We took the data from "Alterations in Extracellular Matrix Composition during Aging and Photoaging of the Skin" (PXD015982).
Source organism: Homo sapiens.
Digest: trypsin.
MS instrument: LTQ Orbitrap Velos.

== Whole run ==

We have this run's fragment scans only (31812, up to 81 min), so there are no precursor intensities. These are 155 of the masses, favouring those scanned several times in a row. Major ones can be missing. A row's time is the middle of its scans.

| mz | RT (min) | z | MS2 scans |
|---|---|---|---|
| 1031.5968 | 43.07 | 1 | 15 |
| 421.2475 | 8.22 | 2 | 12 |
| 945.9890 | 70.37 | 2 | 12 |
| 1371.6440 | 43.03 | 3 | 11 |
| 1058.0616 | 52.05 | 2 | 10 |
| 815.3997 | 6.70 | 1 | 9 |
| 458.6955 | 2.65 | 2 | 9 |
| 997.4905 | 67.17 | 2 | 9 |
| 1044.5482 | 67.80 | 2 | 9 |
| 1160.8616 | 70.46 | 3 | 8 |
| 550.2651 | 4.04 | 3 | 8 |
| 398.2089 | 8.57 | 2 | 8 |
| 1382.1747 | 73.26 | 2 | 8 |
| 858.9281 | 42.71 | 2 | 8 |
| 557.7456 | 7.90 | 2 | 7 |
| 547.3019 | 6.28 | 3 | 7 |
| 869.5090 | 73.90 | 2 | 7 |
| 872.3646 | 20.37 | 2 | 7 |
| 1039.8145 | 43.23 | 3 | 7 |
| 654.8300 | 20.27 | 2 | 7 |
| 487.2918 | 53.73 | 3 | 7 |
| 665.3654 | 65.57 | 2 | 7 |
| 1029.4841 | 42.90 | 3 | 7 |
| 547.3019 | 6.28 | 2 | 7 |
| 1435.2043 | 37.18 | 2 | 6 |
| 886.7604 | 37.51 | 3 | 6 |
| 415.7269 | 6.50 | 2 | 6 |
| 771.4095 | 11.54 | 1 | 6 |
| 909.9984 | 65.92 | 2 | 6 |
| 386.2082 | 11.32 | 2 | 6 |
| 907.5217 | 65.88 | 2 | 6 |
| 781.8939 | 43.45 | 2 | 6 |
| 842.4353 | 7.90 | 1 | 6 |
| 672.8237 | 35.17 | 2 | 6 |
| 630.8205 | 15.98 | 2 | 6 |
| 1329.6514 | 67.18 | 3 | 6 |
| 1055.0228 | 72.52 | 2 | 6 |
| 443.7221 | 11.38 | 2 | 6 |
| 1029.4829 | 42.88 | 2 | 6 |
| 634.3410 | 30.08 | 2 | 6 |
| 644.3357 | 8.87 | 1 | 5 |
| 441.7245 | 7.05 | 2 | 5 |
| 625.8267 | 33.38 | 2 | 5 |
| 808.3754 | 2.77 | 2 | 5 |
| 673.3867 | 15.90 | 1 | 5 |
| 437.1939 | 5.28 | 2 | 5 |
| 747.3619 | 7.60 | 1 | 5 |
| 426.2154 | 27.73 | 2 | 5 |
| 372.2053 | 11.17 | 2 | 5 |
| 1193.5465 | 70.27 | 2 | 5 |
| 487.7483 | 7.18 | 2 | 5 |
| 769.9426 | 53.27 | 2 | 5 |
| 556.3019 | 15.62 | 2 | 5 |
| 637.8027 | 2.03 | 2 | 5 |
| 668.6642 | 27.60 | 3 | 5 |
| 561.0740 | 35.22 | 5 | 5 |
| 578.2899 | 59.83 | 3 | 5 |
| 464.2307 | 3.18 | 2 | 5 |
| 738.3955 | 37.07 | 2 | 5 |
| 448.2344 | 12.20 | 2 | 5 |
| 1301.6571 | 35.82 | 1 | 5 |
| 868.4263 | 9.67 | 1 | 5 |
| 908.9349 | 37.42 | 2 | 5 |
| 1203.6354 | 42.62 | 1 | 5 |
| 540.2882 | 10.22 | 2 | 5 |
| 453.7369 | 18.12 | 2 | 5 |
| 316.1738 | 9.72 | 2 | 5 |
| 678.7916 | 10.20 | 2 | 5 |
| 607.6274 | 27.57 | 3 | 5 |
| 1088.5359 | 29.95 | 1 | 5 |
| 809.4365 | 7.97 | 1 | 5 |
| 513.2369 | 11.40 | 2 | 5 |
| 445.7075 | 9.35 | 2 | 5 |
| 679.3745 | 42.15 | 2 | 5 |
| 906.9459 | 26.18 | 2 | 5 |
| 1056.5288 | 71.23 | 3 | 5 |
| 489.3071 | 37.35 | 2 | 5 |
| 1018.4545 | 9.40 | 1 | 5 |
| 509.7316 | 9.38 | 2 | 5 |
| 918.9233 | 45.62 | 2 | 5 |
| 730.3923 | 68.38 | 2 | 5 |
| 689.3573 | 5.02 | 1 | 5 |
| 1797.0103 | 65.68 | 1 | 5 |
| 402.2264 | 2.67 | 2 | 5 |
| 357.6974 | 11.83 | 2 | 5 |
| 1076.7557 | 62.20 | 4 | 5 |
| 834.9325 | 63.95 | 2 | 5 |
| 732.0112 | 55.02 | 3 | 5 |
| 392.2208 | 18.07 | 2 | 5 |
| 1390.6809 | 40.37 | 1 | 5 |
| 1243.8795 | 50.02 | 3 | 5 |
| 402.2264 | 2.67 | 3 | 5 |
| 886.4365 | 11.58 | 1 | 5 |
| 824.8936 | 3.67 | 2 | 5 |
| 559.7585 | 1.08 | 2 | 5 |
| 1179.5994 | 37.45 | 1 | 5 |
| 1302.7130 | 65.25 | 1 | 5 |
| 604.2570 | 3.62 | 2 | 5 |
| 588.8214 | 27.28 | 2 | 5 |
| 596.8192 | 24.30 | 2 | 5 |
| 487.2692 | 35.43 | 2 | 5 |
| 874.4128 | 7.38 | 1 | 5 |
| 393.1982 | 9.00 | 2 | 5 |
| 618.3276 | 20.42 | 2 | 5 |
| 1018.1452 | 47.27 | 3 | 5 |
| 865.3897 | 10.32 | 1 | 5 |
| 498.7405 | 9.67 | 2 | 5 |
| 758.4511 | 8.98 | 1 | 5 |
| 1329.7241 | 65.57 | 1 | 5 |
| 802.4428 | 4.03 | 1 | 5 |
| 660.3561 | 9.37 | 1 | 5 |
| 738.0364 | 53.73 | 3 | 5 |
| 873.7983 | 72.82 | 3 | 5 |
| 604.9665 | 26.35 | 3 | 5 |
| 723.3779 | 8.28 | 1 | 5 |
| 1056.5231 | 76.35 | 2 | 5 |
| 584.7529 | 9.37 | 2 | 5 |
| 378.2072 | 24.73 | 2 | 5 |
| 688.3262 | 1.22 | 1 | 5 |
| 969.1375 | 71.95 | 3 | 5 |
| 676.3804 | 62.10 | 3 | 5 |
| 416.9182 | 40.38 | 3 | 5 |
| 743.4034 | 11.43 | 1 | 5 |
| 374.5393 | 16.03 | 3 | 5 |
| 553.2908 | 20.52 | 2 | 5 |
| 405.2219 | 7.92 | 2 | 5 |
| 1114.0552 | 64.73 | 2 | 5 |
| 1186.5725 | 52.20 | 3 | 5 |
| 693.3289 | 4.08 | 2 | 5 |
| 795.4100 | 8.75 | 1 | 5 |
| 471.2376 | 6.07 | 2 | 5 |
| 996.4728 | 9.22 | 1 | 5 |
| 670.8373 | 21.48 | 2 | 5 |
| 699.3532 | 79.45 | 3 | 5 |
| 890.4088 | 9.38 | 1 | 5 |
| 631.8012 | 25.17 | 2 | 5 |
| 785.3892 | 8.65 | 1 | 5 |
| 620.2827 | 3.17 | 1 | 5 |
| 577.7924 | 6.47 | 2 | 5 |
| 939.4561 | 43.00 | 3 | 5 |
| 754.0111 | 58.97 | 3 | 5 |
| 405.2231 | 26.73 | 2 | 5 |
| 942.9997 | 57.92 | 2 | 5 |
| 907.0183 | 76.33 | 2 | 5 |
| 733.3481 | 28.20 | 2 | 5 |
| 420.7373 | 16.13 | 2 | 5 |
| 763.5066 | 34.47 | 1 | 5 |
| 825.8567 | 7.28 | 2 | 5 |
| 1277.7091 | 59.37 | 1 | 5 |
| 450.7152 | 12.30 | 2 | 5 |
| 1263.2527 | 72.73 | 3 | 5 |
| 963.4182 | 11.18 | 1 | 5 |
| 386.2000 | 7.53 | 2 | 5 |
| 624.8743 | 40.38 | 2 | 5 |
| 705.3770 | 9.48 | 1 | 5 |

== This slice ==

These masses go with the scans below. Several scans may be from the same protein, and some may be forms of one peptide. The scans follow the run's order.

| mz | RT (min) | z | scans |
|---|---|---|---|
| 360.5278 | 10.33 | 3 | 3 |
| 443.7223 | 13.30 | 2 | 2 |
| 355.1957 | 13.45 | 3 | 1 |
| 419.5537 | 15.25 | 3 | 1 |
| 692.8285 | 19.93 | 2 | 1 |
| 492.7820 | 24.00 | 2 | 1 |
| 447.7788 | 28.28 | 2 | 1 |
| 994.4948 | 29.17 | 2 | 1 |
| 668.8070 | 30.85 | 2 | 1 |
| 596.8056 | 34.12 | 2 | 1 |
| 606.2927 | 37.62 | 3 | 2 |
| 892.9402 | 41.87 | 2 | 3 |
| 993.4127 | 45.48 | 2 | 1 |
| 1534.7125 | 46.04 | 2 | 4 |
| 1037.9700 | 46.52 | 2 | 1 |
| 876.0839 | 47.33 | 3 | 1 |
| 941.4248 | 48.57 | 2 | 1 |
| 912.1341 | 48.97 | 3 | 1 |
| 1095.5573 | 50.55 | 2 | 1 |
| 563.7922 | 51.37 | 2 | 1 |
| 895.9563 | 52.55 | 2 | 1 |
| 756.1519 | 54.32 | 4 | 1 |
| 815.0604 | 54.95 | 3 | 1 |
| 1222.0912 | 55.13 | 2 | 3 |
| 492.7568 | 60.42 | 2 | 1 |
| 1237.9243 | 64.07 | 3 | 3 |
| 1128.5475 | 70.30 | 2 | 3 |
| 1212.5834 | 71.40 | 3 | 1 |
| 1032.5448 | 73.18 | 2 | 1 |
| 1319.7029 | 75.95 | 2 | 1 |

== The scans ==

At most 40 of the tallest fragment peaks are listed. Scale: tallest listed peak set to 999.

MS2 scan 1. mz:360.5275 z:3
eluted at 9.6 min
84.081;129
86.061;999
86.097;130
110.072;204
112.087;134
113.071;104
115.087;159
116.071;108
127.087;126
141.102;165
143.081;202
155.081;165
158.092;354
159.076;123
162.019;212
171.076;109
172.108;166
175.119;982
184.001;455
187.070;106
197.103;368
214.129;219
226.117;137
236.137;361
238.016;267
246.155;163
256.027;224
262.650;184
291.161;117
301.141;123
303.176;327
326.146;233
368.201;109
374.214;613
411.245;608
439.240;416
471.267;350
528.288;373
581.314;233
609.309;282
Assignments:
- 175.119: y1 +R
- 246.155: y2 +A
- 303.176: y3 +G
- 374.214: y4 +A
- 471.267: y5 +P
- 236.137: y5 2+
- 528.288: y6 +G
- 214.129: b2 +GR
- 368.201: b4 +PG
- 439.240: b5 +A
- 609.309: b7 +P(+15.99)G
- 158.092: y1-NH3
- 197.103: b2-NH3
- 411.245: a5
- 581.314: a7
- 127.087: internal PG-CO
- 143.081: internal P(+15.99)G-CO
- 155.081: internal PG
- 171.076: internal P(+15.99)G
- 226.117: internal PGA
- 112.087: immonium R-NH3
Sequence: GRPGAP(+15.99)GPAGAR (90%)

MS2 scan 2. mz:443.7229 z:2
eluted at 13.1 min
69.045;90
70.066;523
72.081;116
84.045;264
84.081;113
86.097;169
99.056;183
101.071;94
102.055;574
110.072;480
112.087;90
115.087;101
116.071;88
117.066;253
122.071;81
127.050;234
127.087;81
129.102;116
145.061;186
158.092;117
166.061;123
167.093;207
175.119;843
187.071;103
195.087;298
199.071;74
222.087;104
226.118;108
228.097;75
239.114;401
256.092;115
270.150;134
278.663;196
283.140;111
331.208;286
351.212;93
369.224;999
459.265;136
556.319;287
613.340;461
Assignments:
- 175.119: y1 +R
- 331.208: y3 +GV
- 459.265: y4 +Q
- 556.319: y5 +P
- 278.663: y5 2+
- 613.340: y6 +G
- 145.061: b2 +GS
- 158.092: y1-NH3
- 270.150: y5-NH3 2+
- 127.050: b2-H2O
- 256.092: b3-H2O
- 117.066: a2
- 187.071: internal EG
- 226.118: internal PQ
- 283.140: internal GPQ
- 70.066: immonium P
- 72.081: immonium V
- 84.045: immonium E-H2O
- 101.071: immonium Q
- 102.055: immonium E
- 112.087: immonium R-NH3
Sequence: GSEGPQGVR (99%)

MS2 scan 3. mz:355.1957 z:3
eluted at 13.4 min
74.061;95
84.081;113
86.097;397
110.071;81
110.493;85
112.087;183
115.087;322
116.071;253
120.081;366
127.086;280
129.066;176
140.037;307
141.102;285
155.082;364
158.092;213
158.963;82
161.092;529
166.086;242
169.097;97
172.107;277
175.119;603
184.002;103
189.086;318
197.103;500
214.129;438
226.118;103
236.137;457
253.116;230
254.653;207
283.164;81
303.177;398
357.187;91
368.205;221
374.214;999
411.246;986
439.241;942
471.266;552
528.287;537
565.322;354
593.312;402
Against scan 1, the neutral mass is about 16.00 Da lighter. The peaks in common include scan 1's b4, b5, y1, y3, y4, y5, y5 2+ and y6. Shifted by that mass: scan 1's b7 to 593.312.
Assignments:
- 175.119: y1 +R
- 303.177: y3 +GA
- 374.214: y4 +A
- 471.266: y5 +P
- 236.137: y5 2+
- 528.287: y6 +G
- 214.129: b2 +GR
- 368.205: b4 +PG
- 439.241: b5 +A
- 593.312: b7 +PG
- 158.092: y1-NH3
- 357.187: y4-NH3
- 197.103: b2-NH3
- 411.246: a5
- 565.322: a7
- 127.086: internal PG-CO
- 129.066: internal GA
- 141.102: internal AP-CO
- 155.082: internal PG
- 169.097: internal AP
- 226.118: internal PGA
- 112.087: immonium R-NH3
Sequence: GRPGAPGPAGAR (99%)

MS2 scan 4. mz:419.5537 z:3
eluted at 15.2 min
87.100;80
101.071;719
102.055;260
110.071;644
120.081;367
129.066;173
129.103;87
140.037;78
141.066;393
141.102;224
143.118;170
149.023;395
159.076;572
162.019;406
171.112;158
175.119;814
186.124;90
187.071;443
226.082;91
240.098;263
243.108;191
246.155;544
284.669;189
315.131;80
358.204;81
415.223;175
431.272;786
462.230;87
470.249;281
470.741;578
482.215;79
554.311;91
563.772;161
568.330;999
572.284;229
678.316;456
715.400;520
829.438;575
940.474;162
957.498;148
Assignments:
- 175.119: y1 +R
- 246.155: y2 +A
- 431.272: y3 +K(+57.02)
- 568.330: y4 +H
- 284.669: y4 2+
- 715.400: y5 +F
- 358.204: y5 2+
- 829.438: y6 +N
- 415.223: y6 2+
- 957.498: y7 +Q
- 572.284: y9 2+ +GE
- 171.112: b2 +LG
- 940.474: y7-NH3
- 470.741: y7-NH3 2+
- 563.772: y9-NH3 2+
- 143.118: a2
- 159.076: internal GE-CO
- 187.071: internal GE
- 243.108: internal QN
- 315.131: internal GEQ
- 470.249: internal FHK(+57.02)
- 101.071: immonium Q
- 102.055: immonium E
- 110.071: immonium H
- 120.081: immonium F
Sequence: LGEQNFHK(+57.02)AR (90%)

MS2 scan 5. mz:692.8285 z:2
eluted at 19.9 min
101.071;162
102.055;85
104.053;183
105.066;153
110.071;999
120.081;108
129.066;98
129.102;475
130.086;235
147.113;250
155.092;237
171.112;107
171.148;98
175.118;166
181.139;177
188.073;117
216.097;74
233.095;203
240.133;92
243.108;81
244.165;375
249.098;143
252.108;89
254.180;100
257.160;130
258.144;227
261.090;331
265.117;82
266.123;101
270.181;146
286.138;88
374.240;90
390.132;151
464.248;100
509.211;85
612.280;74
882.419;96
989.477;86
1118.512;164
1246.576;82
Assignments:
- 147.113: y1 +K
- 374.240: y3 +VQ
- 261.090: b2 +ME
- 390.132: b3 +E
- 129.102: y1-H2O
- 130.086: y1-NH3
- 257.160: y2-H2O
- 258.144: y2-NH3
- 233.095: a2
- 509.211: internal HNQE
- 101.071: immonium Q
- 102.055: immonium E
- 104.053: immonium M
- 110.071: immonium H
Sequence: MEELHNQEVQK (90%)

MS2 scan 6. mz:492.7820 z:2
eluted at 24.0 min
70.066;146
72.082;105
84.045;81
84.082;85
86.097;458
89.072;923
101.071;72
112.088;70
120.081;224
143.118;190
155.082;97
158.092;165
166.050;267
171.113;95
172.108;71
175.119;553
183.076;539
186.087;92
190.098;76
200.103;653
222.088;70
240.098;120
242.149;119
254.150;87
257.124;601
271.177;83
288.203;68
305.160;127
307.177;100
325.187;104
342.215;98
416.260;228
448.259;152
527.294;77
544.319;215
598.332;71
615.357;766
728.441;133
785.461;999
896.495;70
Assignments:
- 175.119: y1 +R
- 288.203: y2 +I
- 416.260: y4 +GA
- 544.319: y5 +Q
- 615.357: y6 +A
- 728.441: y7 +I
- 785.461: y8 +G
- 200.103: b2 +AQ
- 257.124: b3 +G
- 158.092: y1-NH3
- 271.177: y2-NH3
- 342.215: y3-NH3
- 527.294: y5-NH3
- 598.332: y6-NH3
- 896.495: y9-NH3
- 183.076: b2-NH3
- 240.098: b3-NH3
- 172.108: a2
- 143.118: internal GI-CO
- 171.113: internal GI
- 186.087: internal QG
- 242.149: internal GIA
- 84.045: immonium Q-NH3
- 86.097: immonium L/I
- 101.071: immonium Q
- 112.088: immonium R-NH3
Sequence: AQGIAQGAIR (99%)

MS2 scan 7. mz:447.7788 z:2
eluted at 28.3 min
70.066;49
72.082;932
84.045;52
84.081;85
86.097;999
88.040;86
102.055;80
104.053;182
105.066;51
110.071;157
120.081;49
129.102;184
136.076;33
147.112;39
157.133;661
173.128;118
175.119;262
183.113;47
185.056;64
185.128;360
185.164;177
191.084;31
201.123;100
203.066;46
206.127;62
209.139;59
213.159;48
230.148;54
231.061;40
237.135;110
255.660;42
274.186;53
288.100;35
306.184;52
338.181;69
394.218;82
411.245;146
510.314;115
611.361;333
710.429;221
Assignments:
- 175.119: y1 +R
- 274.186: y2 +V
- 411.245: y3 +H
- 510.314: y4 +V
- 255.660: y4 2+
- 611.361: y5 +T
- 306.184: y5 2+
- 710.429: y6 +V
- 185.128: b2 +AL
- 394.218: y3-NH3
- 157.133: a2
- 173.128: internal VT-CO
- 183.113: internal VT-H2O
- 185.164: internal LV-CO
- 201.123: internal VT
- 209.139: internal VH-CO
- 213.159: internal LV
- 237.135: internal VH
- 338.181: internal TVH
- 72.082: immonium V
- 86.097: immonium L/I
- 110.071: immonium H
Sequence: ALVTVHVR (99%)

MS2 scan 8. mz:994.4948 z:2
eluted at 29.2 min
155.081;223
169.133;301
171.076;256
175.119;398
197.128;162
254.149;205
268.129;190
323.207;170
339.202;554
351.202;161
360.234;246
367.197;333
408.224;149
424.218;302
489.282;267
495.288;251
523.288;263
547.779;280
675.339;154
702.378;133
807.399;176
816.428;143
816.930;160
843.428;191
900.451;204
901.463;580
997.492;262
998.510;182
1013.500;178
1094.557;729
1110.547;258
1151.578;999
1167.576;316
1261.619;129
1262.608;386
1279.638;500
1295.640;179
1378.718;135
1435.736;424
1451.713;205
Assignments:
- 175.119: y1 +R
- 360.234: y3 +GK
- 489.282: y4 +E
- 675.339: y6 +GE
- 843.428: y8 +PA
- 900.451: y9 +G
- 1094.557: y11 +PP
- 547.779: y11 2+
- 1151.578: y12 +G
- 1279.638: y13 +Q
- 1378.718: y14 +V
- 1435.736: y15 +G
- 816.428: y17 2+ +PV
- 901.463: y19 2+ +P(+15.99)G
- 1261.619: y13-H2O
- 1262.608: y13-NH3
- 1295.640: b15-H2O
- 155.081: internal GP
- 169.133: internal PV-CO
- 171.076: internal P(+15.99)G
- 197.128: internal PV
- 254.149: internal GPV
- 268.129: internal P(+15.99)GP
- 367.197: internal P(+15.99)GPV
- 424.218: internal P(+15.99)GPVG
- 523.288: internal P(+15.99)GPVGV
- 816.930: y17 2+ isotope
Sequence: GEP(+15.99)GPVGVQGPPGPAGEEGKR (75%); or something else (25%)

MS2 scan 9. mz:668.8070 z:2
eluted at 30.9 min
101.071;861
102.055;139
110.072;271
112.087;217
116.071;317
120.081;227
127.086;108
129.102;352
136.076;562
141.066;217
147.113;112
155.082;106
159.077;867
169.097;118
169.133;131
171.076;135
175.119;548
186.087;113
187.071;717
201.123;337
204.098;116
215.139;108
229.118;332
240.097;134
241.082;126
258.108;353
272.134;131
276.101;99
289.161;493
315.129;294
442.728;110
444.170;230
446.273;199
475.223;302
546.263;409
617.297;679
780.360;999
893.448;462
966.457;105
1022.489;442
Assignments:
- 175.119: y1 +R
- 289.161: y2 +N
- 475.223: y4 +GE
- 546.263: y5 +A
- 617.297: y6 +A
- 780.360: y7 +Y
- 893.448: y8 +L
- 1022.489: y9 +E
- 187.071: b2 +DA
- 315.129: b3 +Q
- 444.170: b4 +E
- 272.134: y2-NH3
- 159.077: a2
- 240.097: internal QE-H2O
- 258.108: internal QE
- 101.071: immonium Q
- 102.055: immonium E
- 112.087: immonium R-NH3
- 136.076: immonium Y
Sequence: DAQELYAAGENR (99%)

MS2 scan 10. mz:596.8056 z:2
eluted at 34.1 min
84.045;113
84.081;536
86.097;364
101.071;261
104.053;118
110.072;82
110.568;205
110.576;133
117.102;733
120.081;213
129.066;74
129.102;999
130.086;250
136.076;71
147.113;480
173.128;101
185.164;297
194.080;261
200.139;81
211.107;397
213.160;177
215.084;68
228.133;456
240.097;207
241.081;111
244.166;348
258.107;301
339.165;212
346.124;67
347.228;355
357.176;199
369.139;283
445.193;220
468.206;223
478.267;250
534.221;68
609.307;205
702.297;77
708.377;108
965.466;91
Assignments:
- 147.113: y1 +K
- 347.228: y3 +TV
- 478.267: y4 +M
- 609.307: y5 +M
- 708.377: y6 +V
- 228.133: b2 +VQ
- 357.176: b3 +E
- 129.102: y1-H2O
- 130.086: y1-NH3
- 211.107: b2-NH3
- 339.165: b3-H2O
- 468.206: b4-NH3
- 200.139: a2
- 84.045: immonium E-H2O
- 84.081: immonium K-NH3
- 101.071: immonium Q
- 104.053: immonium M
Sequence: VQEQVMMTVK (98%)

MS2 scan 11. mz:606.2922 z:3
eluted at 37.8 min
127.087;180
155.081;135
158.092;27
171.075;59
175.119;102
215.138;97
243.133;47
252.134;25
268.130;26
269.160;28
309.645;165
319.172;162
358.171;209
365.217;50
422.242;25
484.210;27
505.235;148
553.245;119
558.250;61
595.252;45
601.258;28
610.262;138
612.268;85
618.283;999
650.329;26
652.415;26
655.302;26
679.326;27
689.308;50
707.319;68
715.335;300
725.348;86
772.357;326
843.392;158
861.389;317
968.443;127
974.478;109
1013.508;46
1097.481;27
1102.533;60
Assignments:
- 175.119: y1 +R
- 319.172: y3 +SG
- 505.235: y5 +GE
- 618.283: y6 +P(+15.99)
- 309.645: y6 2+
- 715.335: y7 +P
- 358.171: y7 2+
- 772.357: y8 +G
- 843.392: y9 +A
- 1013.508: y11 +GL
- 155.081: b2 +GP
- 268.130: b3 +P(+15.99)
- 553.245: b6 +GPM
- 610.262: b7 +G
- 707.319: b8 +P
- 861.389: b10 +PG
- 974.478: b11 +L
- 1102.533: b13 +AG
- 158.092: y1-NH3
- 601.258: y6-NH3
- 689.308: b8-H2O
- 127.087: a2
- 679.326: a8
- 171.075: internal P(+15.99)G
- 252.134: internal GPP
- 365.217: internal PPGL
Sequence: GPP(+15.99)GPMGPPGLAGPP(+15.99)GESGR (55%); or GPPGPM(+15.99)GPPGLAGPP(+15.99)GESGR (10%); or something else (35%)
Localization is not certain.

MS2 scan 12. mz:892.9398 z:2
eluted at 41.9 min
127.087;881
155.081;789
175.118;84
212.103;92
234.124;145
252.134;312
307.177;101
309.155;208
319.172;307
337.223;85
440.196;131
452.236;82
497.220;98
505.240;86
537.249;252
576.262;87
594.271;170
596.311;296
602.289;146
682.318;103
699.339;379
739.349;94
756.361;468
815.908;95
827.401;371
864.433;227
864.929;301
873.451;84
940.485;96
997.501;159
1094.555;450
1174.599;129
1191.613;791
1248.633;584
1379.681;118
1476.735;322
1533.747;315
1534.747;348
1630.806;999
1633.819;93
Assignments:
- 175.118: y1 +R
- 319.172: y3 +SG
- 505.240: y5 +GE
- 602.289: y6 +P
- 699.339: y7 +P
- 756.361: y8 +G
- 827.401: y9 +A
- 940.485: y10 +L
- 997.501: y11 +G
- 1094.555: y12 +P
- 1191.613: y13 +P
- 596.311: y13 2+
- 1248.633: y14 +G
- 1379.681: y15 +M
- 1476.735: y16 +P
- 1533.747: y17 +G
- 1630.806: y18 +P
- 815.908: y18 2+
- 864.433: y19 2+ +P
- 155.081: b2 +GP
- 252.134: b3 +P
- 309.155: b4 +G
- 537.249: b6 +PM
- 594.271: b7 +G
- 682.318: y7-NH3
- 1174.599: y13-NH3
- 234.124: b3-H2O
- 576.262: b7-H2O
- 127.087: a2
- 440.196: internal PGPMG
- 864.929: y19 2+ isotope
- 1534.747: y17 isotope
Sequence: GPPGPMGPPGLAGPPGESGR (99%)

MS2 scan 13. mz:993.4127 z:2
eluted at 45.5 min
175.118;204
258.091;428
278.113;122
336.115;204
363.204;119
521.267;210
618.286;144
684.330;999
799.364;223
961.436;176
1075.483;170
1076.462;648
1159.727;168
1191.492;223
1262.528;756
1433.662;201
Assignments:
- 175.118: y1 +R
- 521.267: y5
- 684.330: y6 +Y
- 799.364: y7 +N(+0.98)
- 1076.462: y9 +NY
- 1191.492: y10 +D
- 1262.528: y11 +A
- 258.091: b3-H2O
- 278.113: internal NY
Sequence: GSMYDGLADNYN(+0.98)YGTTSR (50%); or GSMYDGLADN(+0.98)YNYGTTSR (40%)
Localization is not certain.

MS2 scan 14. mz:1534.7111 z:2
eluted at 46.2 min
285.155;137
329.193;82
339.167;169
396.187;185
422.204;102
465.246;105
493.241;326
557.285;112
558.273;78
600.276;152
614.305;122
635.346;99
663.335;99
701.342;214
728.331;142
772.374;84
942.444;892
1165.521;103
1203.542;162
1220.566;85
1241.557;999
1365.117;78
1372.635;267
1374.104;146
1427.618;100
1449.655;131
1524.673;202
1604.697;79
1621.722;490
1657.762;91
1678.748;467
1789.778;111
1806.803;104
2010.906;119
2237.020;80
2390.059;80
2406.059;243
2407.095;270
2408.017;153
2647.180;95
Assignments:
- 329.193: y3 +GPR
- 557.285: y5 +PM
- 614.305: y6 +G
- 701.342: y7 +S
- 772.374: y8 +A
- 942.444: y10 +P(+15.99)G
- 1241.557: y13 +P(+15.99)GE
- 1427.618: y15 +GE
- 1524.673: y16 +P
- 1621.722: y17 +P
- 1678.748: y18 +G
- 1806.803: y19 +Q
- 2010.906: y21 +GF
- 2406.059: y25
- 1203.542: y25 2+
- 2647.180: y28 +P(+15.99)GA
- 1449.655: y31 2+ +PGP
- 1604.697: y17-NH3
- 1789.778: y19-NH3
- 339.167: internal PP(+15.99)GA
- 396.187: internal P(+15.99)GPQ
- 422.204: internal PGPP(+15.99)G
- 493.241: internal PGPP(+15.99)GA
- 600.276: internal P(+15.99)GPQGF
Sequence: GLPGPP(+15.99)GAP(+15.99)GPQGFQGPPGEP(+15.99)GEP(+15.99)GASGPMGPR (65%); or something else (35%)

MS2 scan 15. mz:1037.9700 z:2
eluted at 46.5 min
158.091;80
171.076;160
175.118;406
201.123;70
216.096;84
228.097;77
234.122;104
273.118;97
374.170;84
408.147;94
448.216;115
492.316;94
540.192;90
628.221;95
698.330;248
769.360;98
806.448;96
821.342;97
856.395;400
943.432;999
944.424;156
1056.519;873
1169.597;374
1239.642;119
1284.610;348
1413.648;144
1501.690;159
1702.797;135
Assignments:
- 175.118: y1 +R
- 698.330: y5
- 769.360: y6 +A
- 856.395: y7 +S
- 943.432: y8 +S
- 1056.519: y9 +L
- 1169.597: y10 +I
- 1284.610: y11 +D
- 1413.648: y12 +E
- 273.118: b3 +TGN
- 374.170: b4 +T
- 158.091: y1-NH3
- 201.123: internal LS
- 216.096: internal NT
Sequence: TGNTSNSEDILSSAC(+57.02)YTVR (99%)

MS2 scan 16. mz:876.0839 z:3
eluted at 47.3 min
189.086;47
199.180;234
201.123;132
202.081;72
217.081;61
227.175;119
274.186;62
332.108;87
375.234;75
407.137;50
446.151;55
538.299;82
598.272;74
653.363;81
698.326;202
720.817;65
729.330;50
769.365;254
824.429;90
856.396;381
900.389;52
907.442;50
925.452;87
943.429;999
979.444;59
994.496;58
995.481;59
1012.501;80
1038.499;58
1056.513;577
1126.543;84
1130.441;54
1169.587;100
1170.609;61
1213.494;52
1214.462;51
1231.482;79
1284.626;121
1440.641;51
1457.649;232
Against scan 15, the neutral mass is about 551.30 Da heavier. Shared peaks include scan 15's y5, y6, y7, y8, y9, y10 and y11. Moved by the same mass: scan 15's b3 to 824.429 (b8 here).
Assignments:
- 274.186: y2 +VR
- 375.234: y3 +T
- 538.299: y4 +Y
- 698.326: y5 +C(+57.02)
- 769.365: y6 +A
- 856.396: y7 +S
- 943.429: y8 +S
- 1056.513: y9 +L
- 1169.587: y10 +I
- 1284.626: y11 +D
- 227.175: b2 +LL
- 653.363: b6
- 824.429: b8 +GN
- 1012.501: b10 +TS
- 1126.543: b11 +N
- 1457.649: b14 +SED
- 729.330: b14 2+
- 1038.499: y9-H2O
- 994.496: b10-H2O
- 995.481: b10-NH3
- 720.817: b14-NH3 2+
- 199.180: a2
- 189.086: internal TS
- 201.123: internal LS
- 202.081: internal SN
- 217.081: internal SE
- 332.108: internal SED
- 446.151: internal NSED
Sequence: LLTSHTGNTSNSEDILSSAC(+57.02)YTVR (99%)

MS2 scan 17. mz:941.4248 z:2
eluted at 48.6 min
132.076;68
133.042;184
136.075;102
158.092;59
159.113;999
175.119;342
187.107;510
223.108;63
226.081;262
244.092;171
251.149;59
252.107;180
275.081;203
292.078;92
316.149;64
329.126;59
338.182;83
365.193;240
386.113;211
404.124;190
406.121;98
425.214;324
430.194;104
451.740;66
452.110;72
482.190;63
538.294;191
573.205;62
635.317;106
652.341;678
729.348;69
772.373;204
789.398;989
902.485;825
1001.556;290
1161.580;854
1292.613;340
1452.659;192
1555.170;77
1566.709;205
Assignments:
- 175.119: y1 +R
- 338.182: y2 +Y
- 425.214: y3 +S
- 538.294: y4 +L
- 652.341: y5 +N
- 789.398: y6 +H
- 902.485: y7 +L
- 451.740: y7 2+
- 1001.556: y8 +V
- 1161.580: y9 +C(+57.02)
- 1292.613: y10 +M
- 1452.659: y11 +C(+57.02)
- 1566.709: y12 +N
- 187.107: b2 +SV
- 316.149: b3 +E
- 430.194: b4 +N
- 158.092: y1-NH3
- 635.317: y5-NH3
- 772.373: y6-NH3
- 573.205: b5-NH3
- 159.113: a2
- 226.081: internal EN-H2O
- 244.092: internal EN
- 251.149: internal LH
- 252.107: internal HN
- 275.081: internal NC(+57.02)
- 292.078: internal C(+57.02)M
- 365.193: internal LHN
- 386.113: internal ENC(+57.02)-H2O
- 404.124: internal ENC(+57.02)
- 406.121: internal NC(+57.02)M
- 452.110: internal C(+57.02)MC(+57.02)
- 133.042: immonium C(cam)
- 136.075: immonium Y
Sequence: SVENC(+57.02)MC(+57.02)VLHNLSYR (99%)

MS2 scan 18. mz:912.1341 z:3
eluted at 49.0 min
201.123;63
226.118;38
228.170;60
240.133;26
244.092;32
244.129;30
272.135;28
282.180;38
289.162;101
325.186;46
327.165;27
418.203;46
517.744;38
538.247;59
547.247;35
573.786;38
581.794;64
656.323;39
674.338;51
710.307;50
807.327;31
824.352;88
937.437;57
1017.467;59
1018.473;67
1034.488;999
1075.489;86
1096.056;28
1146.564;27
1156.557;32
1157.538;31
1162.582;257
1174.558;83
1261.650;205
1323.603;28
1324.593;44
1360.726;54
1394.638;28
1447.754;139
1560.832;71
Assignments:
- 289.162: y2 +NR
- 418.203: y3 +E
- 547.247: y4 +E
- 710.307: y5 +Y
- 824.352: y6 +N
- 937.437: y7 +L
- 1034.488: y8 +P
- 517.744: y8 2+
- 1162.582: y9 +K
- 581.794: y9 2+
- 1261.650: y10 +V
- 1360.726: y11 +V
- 1447.754: y12 +S
- 1560.832: y13 +L
- 201.123: b2 +IS
- 674.338: b6
- 1018.473: b9 +TNE
- 1075.489: b10 +G
- 538.247: b10 2+
- 1174.558: b11 +V
- 272.135: y2-NH3
- 807.327: y6-NH3
- 1017.467: y8-NH3
- 656.323: b6-H2O
- 1157.538: b11-NH3
- 1146.564: a11
- 228.170: internal VK
- 244.092: internal NE
- 244.129: internal DK
- 325.186: internal PLN
Sequence: ISTDKETNEGVLSVVKPLNYEENR (99%)

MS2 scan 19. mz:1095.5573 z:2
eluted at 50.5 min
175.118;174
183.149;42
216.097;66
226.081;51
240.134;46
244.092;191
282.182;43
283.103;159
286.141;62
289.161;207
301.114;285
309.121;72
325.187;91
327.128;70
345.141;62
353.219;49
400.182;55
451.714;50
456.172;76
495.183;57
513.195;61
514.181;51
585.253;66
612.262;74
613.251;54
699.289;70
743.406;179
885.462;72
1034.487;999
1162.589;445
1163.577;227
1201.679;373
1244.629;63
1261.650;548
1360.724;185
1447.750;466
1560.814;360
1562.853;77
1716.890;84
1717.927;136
Relative to scan 18, this peptide measures about 544.28 Da lighter. The peaks in common include that scan's y2, y8, y9, y10, y11, y12 and y13.
Assignments:
- 175.118: y1 +R
- 289.161: y2 +N
- 1034.487: y8
- 1162.589: y9 +K
- 1261.650: y10 +V
- 1360.724: y11 +V
- 1447.750: y12 +S
- 1560.814: y13 +L
- 345.141: b3 +ETN
- 1244.629: y10-NH3
- 327.128: b3-H2O
- 456.172: b4-H2O
- 513.195: b5-H2O
- 514.181: b5-NH3
- 612.262: b6-H2O
- 613.251: b6-NH3
- 216.097: internal TN
- 226.081: internal NE-H2O
- 244.092: internal NE
- 283.103: internal NEG-H2O
- 286.141: internal EGV
- 301.114: internal NEG
- 325.187: internal PLN
- 400.182: internal NEGV
Sequence: ETNEGVLSVVKPLNYEENR (95%)

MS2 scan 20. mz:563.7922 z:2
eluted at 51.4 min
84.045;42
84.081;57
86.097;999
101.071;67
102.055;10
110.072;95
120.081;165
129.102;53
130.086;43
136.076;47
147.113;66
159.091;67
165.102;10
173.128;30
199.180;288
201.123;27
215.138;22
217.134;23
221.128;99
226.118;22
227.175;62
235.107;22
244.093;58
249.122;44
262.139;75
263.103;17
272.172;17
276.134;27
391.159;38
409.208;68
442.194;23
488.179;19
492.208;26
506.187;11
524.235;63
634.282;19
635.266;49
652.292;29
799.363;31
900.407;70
Assignments:
- 147.113: y1 +K
- 262.139: y2 +D
- 409.208: y3 +F
- 524.235: y4 +D
- 652.292: y5 +Q
- 799.363: y6 +F
- 900.407: y7 +T
- 227.175: b2 +II
- 129.102: y1-H2O
- 130.086: y1-NH3
- 634.282: y5-H2O
- 635.266: y5-NH3
- 442.194: y7-NH3 2+
- 199.180: a2
- 215.138: internal IT
- 221.128: internal TF-CO
- 235.107: internal DF-CO
- 244.093: internal QD
- 249.122: internal TF
- 263.103: internal DF
- 276.134: internal FQ
- 391.159: internal FQD
- 492.208: internal TFQD
- 506.187: internal QDFD
- 84.045: immonium Q-NH3
- 84.081: immonium K-NH3
- 86.097: immonium L/I
- 101.071: immonium Q
- 120.081: immonium F
Sequence: IITFQDFDK (99%)

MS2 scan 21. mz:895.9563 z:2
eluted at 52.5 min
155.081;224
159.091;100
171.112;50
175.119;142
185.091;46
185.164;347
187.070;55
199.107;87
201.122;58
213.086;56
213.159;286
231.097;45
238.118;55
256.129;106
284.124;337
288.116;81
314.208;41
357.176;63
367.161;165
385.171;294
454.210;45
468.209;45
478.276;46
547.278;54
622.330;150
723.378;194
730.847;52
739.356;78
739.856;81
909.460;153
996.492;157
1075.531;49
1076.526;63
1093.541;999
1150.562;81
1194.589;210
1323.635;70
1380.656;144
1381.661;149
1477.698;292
Assignments:
- 175.119: y1 +R
- 478.276: y4 +GFV
- 622.330: y6 +GS
- 723.378: y7 +T
- 909.460: y8 +W
- 996.492: y9 +S
- 1093.541: y10 +P
- 547.278: y10 2+
- 1194.589: y11 +T
- 1323.635: y12 +E
- 1380.656: y13 +G
- 1477.698: y14 +P
- 739.356: y14 2+
- 213.159: b2 +LV
- 314.208: b3 +T
- 1075.531: y10-H2O
- 730.847: y14-NH3 2+
- 185.164: a2
- 155.081: internal PG
- 171.112: internal TP-CO
- 185.091: internal PS
- 187.070: internal GE
- 199.107: internal TP
- 201.122: internal VT
- 213.086: internal ET-H2O
- 231.097: internal ET
- 238.118: internal TPG-H2O
- 256.129: internal TPG
- 284.124: internal PGE
- 385.171: internal TPGE
- 159.091: immonium W
- 739.856: y14 2+ isotope
- 1076.526: y10-H2O isotope
- 1381.661: y13 isotope
Sequence: LVTPGETPSWTGSGFVR (99%)

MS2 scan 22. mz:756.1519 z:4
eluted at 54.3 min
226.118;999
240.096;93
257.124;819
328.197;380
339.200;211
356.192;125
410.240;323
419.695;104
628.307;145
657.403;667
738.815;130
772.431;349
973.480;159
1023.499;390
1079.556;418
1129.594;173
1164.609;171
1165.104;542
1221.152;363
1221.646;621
Assignments:
- 657.403: y6
- 772.431: y7 +D
- 973.480: y17 2+
- 1079.556: y19 2+ +LV
- 1164.609: y21 2+ +AV
- 1221.152: y22 2+ +I
- 257.124: b3 +AQG
- 356.192: b4 +V
- 240.096: b3-NH3
- 328.197: a4
- 226.118: internal PQ
- 410.240: internal PQIA
- 1221.646: y22 2+ isotope
Sequence: AQGVPQIAVLVTHRPSDDEVHDAALNLR (90%)

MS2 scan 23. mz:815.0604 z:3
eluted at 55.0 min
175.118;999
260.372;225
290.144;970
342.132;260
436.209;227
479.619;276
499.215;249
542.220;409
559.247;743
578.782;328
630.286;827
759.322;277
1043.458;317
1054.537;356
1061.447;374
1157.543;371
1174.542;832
Assignments:
- 175.118: y1 +R
- 290.144: y2 +D
- 559.247: y5 +PGD
- 630.286: y6 +A
- 759.322: y7 +E
- 1061.447: y10 +SNT
- 1174.542: y11 +I
- 1043.458: b9
- 542.220: y5-NH3
Sequence: FPEDLAQQNLIISNTEAPGDDR (90%)

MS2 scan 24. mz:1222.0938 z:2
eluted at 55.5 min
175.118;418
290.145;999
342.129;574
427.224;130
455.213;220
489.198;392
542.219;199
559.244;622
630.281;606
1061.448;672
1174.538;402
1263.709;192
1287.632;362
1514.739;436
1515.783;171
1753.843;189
Same neutral mass as scan 23, in a different charge state. Recurring here: that scan's y1, y2, y5, y6, y10 and y11.
Assignments:
- 175.118: y1 +R
- 290.145: y2 +D
- 559.244: y5 +PGD
- 630.281: y6 +A
- 1061.448: y10
- 1174.538: y11 +I
- 1514.739: y14 +NLI
- 489.198: b4
- 542.219: y5-NH3
- 1753.843: y16-NH3
- 342.129: internal PED
- 455.213: internal PEDL
Sequence: FPEDLAQQNLIISNTEAPGDDR (90%)

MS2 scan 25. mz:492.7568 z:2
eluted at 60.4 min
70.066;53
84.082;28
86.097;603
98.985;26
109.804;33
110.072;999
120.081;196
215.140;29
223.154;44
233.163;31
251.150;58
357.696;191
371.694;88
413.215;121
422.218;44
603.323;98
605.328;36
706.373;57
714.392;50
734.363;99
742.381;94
Assignments:
- 603.323: y4
- 734.363: y5 +M
- 251.150: b2 +LH
- 223.154: a2
- 86.097: immonium L/I
- 110.072: immonium H
Sequence: LHMEWIR (70%); or something else (30%)

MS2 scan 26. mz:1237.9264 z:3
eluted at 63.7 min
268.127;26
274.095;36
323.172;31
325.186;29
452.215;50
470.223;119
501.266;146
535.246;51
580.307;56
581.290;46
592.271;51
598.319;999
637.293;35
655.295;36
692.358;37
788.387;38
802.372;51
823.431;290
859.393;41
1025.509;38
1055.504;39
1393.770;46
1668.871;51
Assignments:
- 501.266: y4
- 598.319: y5 +P
- 823.431: y7 +PQ
- 655.295: b8
- 580.307: y5-H2O
- 581.290: y5-NH3
- 637.293: b8-H2O
- 268.127: internal GPP(+15.99)
- 323.172: internal PQP
- 325.186: internal AGPV
- 452.215: internal PPQE
Sequence: TGDAGPVGPP(+15.99)GP(+15.99)P(+15.99)GPP(+15.99)GPPGPPSAGFDFSFLPQPPQEK (10%); or TGDAGPVGP(+15.99)P(+15.99)GPP(+15.99)GPP(+15.99)GPPGPPSAGFDFSFLPQPPQEK (10%); or TGDAGPVGPP(+15.99)GP(+15.99)P(+15.99)GPPGPP(+15.99)GPPSAGFDFSFLPQPPQEK (10%); or TGDAGPVGP(+15.99)P(+15.99)GPP(+15.99)GPPGPP(+15.99)GPPSAGFDFSFLPQPPQEK (10%); or something else (60%)
Localization is not certain.

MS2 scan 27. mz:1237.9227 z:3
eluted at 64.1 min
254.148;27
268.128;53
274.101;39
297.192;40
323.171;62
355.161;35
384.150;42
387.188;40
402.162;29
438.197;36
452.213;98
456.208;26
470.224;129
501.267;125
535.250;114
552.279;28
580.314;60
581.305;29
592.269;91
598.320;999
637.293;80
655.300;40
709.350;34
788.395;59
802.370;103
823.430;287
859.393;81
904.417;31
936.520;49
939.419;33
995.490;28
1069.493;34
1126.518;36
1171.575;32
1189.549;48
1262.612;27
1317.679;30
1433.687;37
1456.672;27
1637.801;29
Assignments:
- 501.267: y4
- 598.320: y5 +P
- 823.430: y7 +PQ
- 936.520: y8 +L
- 1317.679: y11 +FSF
- 274.101: b3 +TGD
- 402.162: b5 +AG
- 655.300: b8 +PVG
- 1189.549: b14
- 1456.672: b17 +PP(+15.99)G
- 387.188: y3-NH3
- 580.314: y5-H2O
- 709.350: y6-NH3
- 384.150: b5-H2O
- 637.293: b8-H2O
- 904.417: b11-H2O
- 254.148: internal GPV
- 268.128: internal GPP(+15.99)
- 323.171: internal PQP
- 355.161: internal PQE
- 438.197: internal P(+15.99)GP(+15.99)PG
- 452.213: internal PPQE
- 535.250: internal PP(+15.99)GP(+15.99)PG
Sequence: TGDAGPVGPP(+15.99)GP(+15.99)PGPP(+15.99)GP(+15.99)PGPPSAGFDFSFLPQPPQEK (10%); or TGDAGPVGP(+15.99)PGPP(+15.99)GPP(+15.99)GP(+15.99)PGPPSAGFDFSFLPQPPQEK (10%); or TGDAGPVGP(+15.99)PGP(+15.99)PGPP(+15.99)GPP(+15.99)GPPSAGFDFSFLPQPPQEK (10%); or something else (70%)
Localization is not certain.

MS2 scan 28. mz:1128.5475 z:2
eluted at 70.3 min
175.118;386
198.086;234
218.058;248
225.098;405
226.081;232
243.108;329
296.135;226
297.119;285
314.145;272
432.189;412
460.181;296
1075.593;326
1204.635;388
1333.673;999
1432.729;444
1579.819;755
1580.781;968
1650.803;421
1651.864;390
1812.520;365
Assignments:
- 175.118: y1 +R
- 1075.593: y9
- 1204.635: y10 +E
- 1333.673: y11 +E
- 1432.729: y12 +V
- 1579.819: y13 +F
- 243.108: b2 +QN
- 314.145: b3 +A
- 225.098: b2-H2O
- 226.081: b2-NH3
- 296.135: b3-H2O
- 297.119: b3-NH3
- 460.181: b4-NH3
Sequence: QNAYEAFVEENAFNVEILR (90%)

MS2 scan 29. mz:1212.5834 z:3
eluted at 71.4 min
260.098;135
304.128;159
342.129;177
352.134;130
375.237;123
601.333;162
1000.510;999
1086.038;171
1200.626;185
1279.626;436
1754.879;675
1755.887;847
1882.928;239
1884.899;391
Assignments:
- 375.237: y3 +ISR
- 601.333: y5 +PE
- 1000.510: y9
- 1200.626: y11 +SL
- 1754.879: y15
- 1882.928: y17 +GA
- 352.134: b3 +MGY
- 342.129: internal PDE
- 1755.887: y15 isotope
Sequence: MGYTDILAVDPDEPVHGAPFYFSLPNTSPEISR (60%); or something else (40%)

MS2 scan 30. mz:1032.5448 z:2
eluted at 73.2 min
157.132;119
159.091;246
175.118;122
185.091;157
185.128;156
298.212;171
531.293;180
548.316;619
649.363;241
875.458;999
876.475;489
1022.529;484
Assignments:
- 175.118: y1 +R
- 548.316: y4 +PYL
- 649.363: y5 +T
- 875.458: y7 +PE
- 1022.529: y8 +F
- 185.128: b2 +AL
- 298.212: b3 +L
- 531.293: y4-NH3
- 157.132: a2
- 159.091: immonium W
Sequence: ALLWTTENLFPETPYLR (90%)

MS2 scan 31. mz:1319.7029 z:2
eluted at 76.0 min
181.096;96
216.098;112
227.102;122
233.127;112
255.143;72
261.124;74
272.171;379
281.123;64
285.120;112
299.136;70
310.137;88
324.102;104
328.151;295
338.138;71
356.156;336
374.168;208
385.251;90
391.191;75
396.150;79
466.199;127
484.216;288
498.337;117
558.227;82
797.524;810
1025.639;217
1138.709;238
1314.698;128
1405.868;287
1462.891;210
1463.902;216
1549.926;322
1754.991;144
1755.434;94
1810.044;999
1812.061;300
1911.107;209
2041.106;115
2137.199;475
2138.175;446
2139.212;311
Assignments:
- 272.171: y2 +PR
- 385.251: y3 +L
- 498.337: y4 +L
- 797.524: y7 +SLV
- 1025.639: y9 +ID
- 1138.709: y10 +L
- 1405.868: y13 +PGL
- 1462.891: y14 +G
- 1549.926: y15 +S
- 1810.044: y17 +PY
- 1911.107: y18 +T
- 2137.199: y20 +PE
- 216.098: b3 +TGG
- 374.168: b5 +SA
- 255.143: y2-NH3
- 285.120: b4-H2O
- 356.156: b5-H2O
- 484.216: b6-H2O
- 227.102: internal PE
- 233.127: internal PY-CO
- 261.124: internal PY
- 299.136: internal SGPG
- 310.137: internal PET-H2O
- 328.151: internal PET
- 1463.902: y14 isotope
Sequence: TGGSAQPETPYSGPGLLIDSLVLLPR (99%)

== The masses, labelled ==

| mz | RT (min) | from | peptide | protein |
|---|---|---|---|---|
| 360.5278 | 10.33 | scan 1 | GRPGAP(+15.99)GPAGAR | COL1A1 |
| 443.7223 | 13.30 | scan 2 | GSEGPQGVR | COL1A1 |
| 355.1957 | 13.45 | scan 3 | GRPGAPGPAGAR | COL1A1 |
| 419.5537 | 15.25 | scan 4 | LGEQNFHK(+57.02)AR | COL6A2 |
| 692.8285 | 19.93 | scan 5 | MEELHNQEVQK | NONO |
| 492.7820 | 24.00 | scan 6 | AQGIAQGAIR | LAMB2 |
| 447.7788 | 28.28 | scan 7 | ALVTVHVR | DSC3 |
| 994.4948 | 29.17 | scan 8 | GEP(+15.99)GPVGVQGPPGPAGEEGKR (uncertain) | COL1A1, if the peptide is right |
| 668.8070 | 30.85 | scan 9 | DAQELYAAGENR | ANXA11 |
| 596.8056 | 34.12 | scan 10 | VQEQVMMTVK | PKP1 |
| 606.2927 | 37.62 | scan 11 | GPP(+15.99)GPMGPPGLAGPP(+15.99)GESGR (uncertain) | COL1A1, if the peptide is right |
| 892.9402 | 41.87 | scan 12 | GPPGPMGPPGLAGPPGESGR | COL1A1 |
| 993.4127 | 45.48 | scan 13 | GSMYDGLADNYN(+0.98)YGTTSR (site uncertain) | PKP1 |
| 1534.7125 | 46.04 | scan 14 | GLPGPP(+15.99)GAP(+15.99)GPQGFQGPPGEP(+15.99)GEP(+15.99)GASGPMGPR (uncertain) | COL1A1, if the peptide is right |
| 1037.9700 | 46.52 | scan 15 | TGNTSNSEDILSSAC(+57.02)YTVR | PKP1 |
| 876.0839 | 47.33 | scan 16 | LLTSHTGNTSNSEDILSSAC(+57.02)YTVR | PKP1 |
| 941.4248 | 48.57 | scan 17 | SVENC(+57.02)MC(+57.02)VLHNLSYR | PKP1 |
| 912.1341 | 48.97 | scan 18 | ISTDKETNEGVLSVVKPLNYEENR | DSC3 |
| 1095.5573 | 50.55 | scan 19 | ETNEGVLSVVKPLNYEENR | DSC3 |
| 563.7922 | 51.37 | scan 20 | IITFQDFDK | COL6A5 |
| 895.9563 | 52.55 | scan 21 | LVTPGETPSWTGSGFVR | LAMB2 |
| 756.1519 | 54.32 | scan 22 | AQGVPQIAVLVTHRPSDDEVHDAALNLR | COL6A5 |
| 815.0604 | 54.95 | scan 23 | FPEDLAQQNLIISNTEAPGDDR | DSC3 |
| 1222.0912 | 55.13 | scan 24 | FPEDLAQQNLIISNTEAPGDDR | DSC3 |
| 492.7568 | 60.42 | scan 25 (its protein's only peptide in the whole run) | LHMEWIR (uncertain) | KIAA1614, if the peptide is right (rests on one peptide) |
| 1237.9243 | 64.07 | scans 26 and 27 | TGDAGPVGPP(+15.99)GP(+15.99)PGPP(+15.99)GP(+15.99)PGPPSAGFDFSFLPQPPQEK (only a guess) | COL1A1, if the peptide is right |
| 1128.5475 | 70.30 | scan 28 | QNAYEAFVEENAFNVEILR | DSC3 |
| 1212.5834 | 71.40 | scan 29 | MGYTDILAVDPDEPVHGAPFYFSLPNTSPEISR (uncertain) | DSC3, if the peptide is right |
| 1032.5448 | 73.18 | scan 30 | ALLWTTENLFPETPYLR | COL6A5 |
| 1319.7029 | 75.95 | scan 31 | TGGSAQPETPYSGPGLLIDSLVLLPR | LAMB2 |

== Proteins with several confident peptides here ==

- Scans 1, 2, 3 and 12: 3 peptides of Collagen alpha-1(I) chain (COL1A1, P02452). These scans cover residues 311-322, 362-370 and 995-1014 of its 1464 residues. Scans 8, 11, 14, 26 and 27 may belong here too.
- Scans 6, 21 and 31: 3 peptides of Laminin subunit beta-2 (LAMB2, P55268). These scans cover residues 585-601, 698-723 and 1617-1626 of its 1798 residues.
- Scans 7, 18, 19, 23, 24 and 28: 5 peptides of Desmocollin-3 (DSC3, Q14574). These scans cover residues 357-375, 406-429, 456-463 and 723-744 of its 896 residues. Scan 29 may belong here too.
- Scans 10, 13, 15, 16 and 17: 5 peptides of Plakophilin-1 (PKP1, Q13835). These scans cover residues 41-50, 68-85, 471-485 and 643-666 of its 747 residues.
- Scans 20, 22 and 30: 3 peptides of Collagen alpha-5(VI) chain (COL6A5, A8TX70). These scans cover residues 335-362, 1160-1168 and 2061-2077 of its 2615 residues.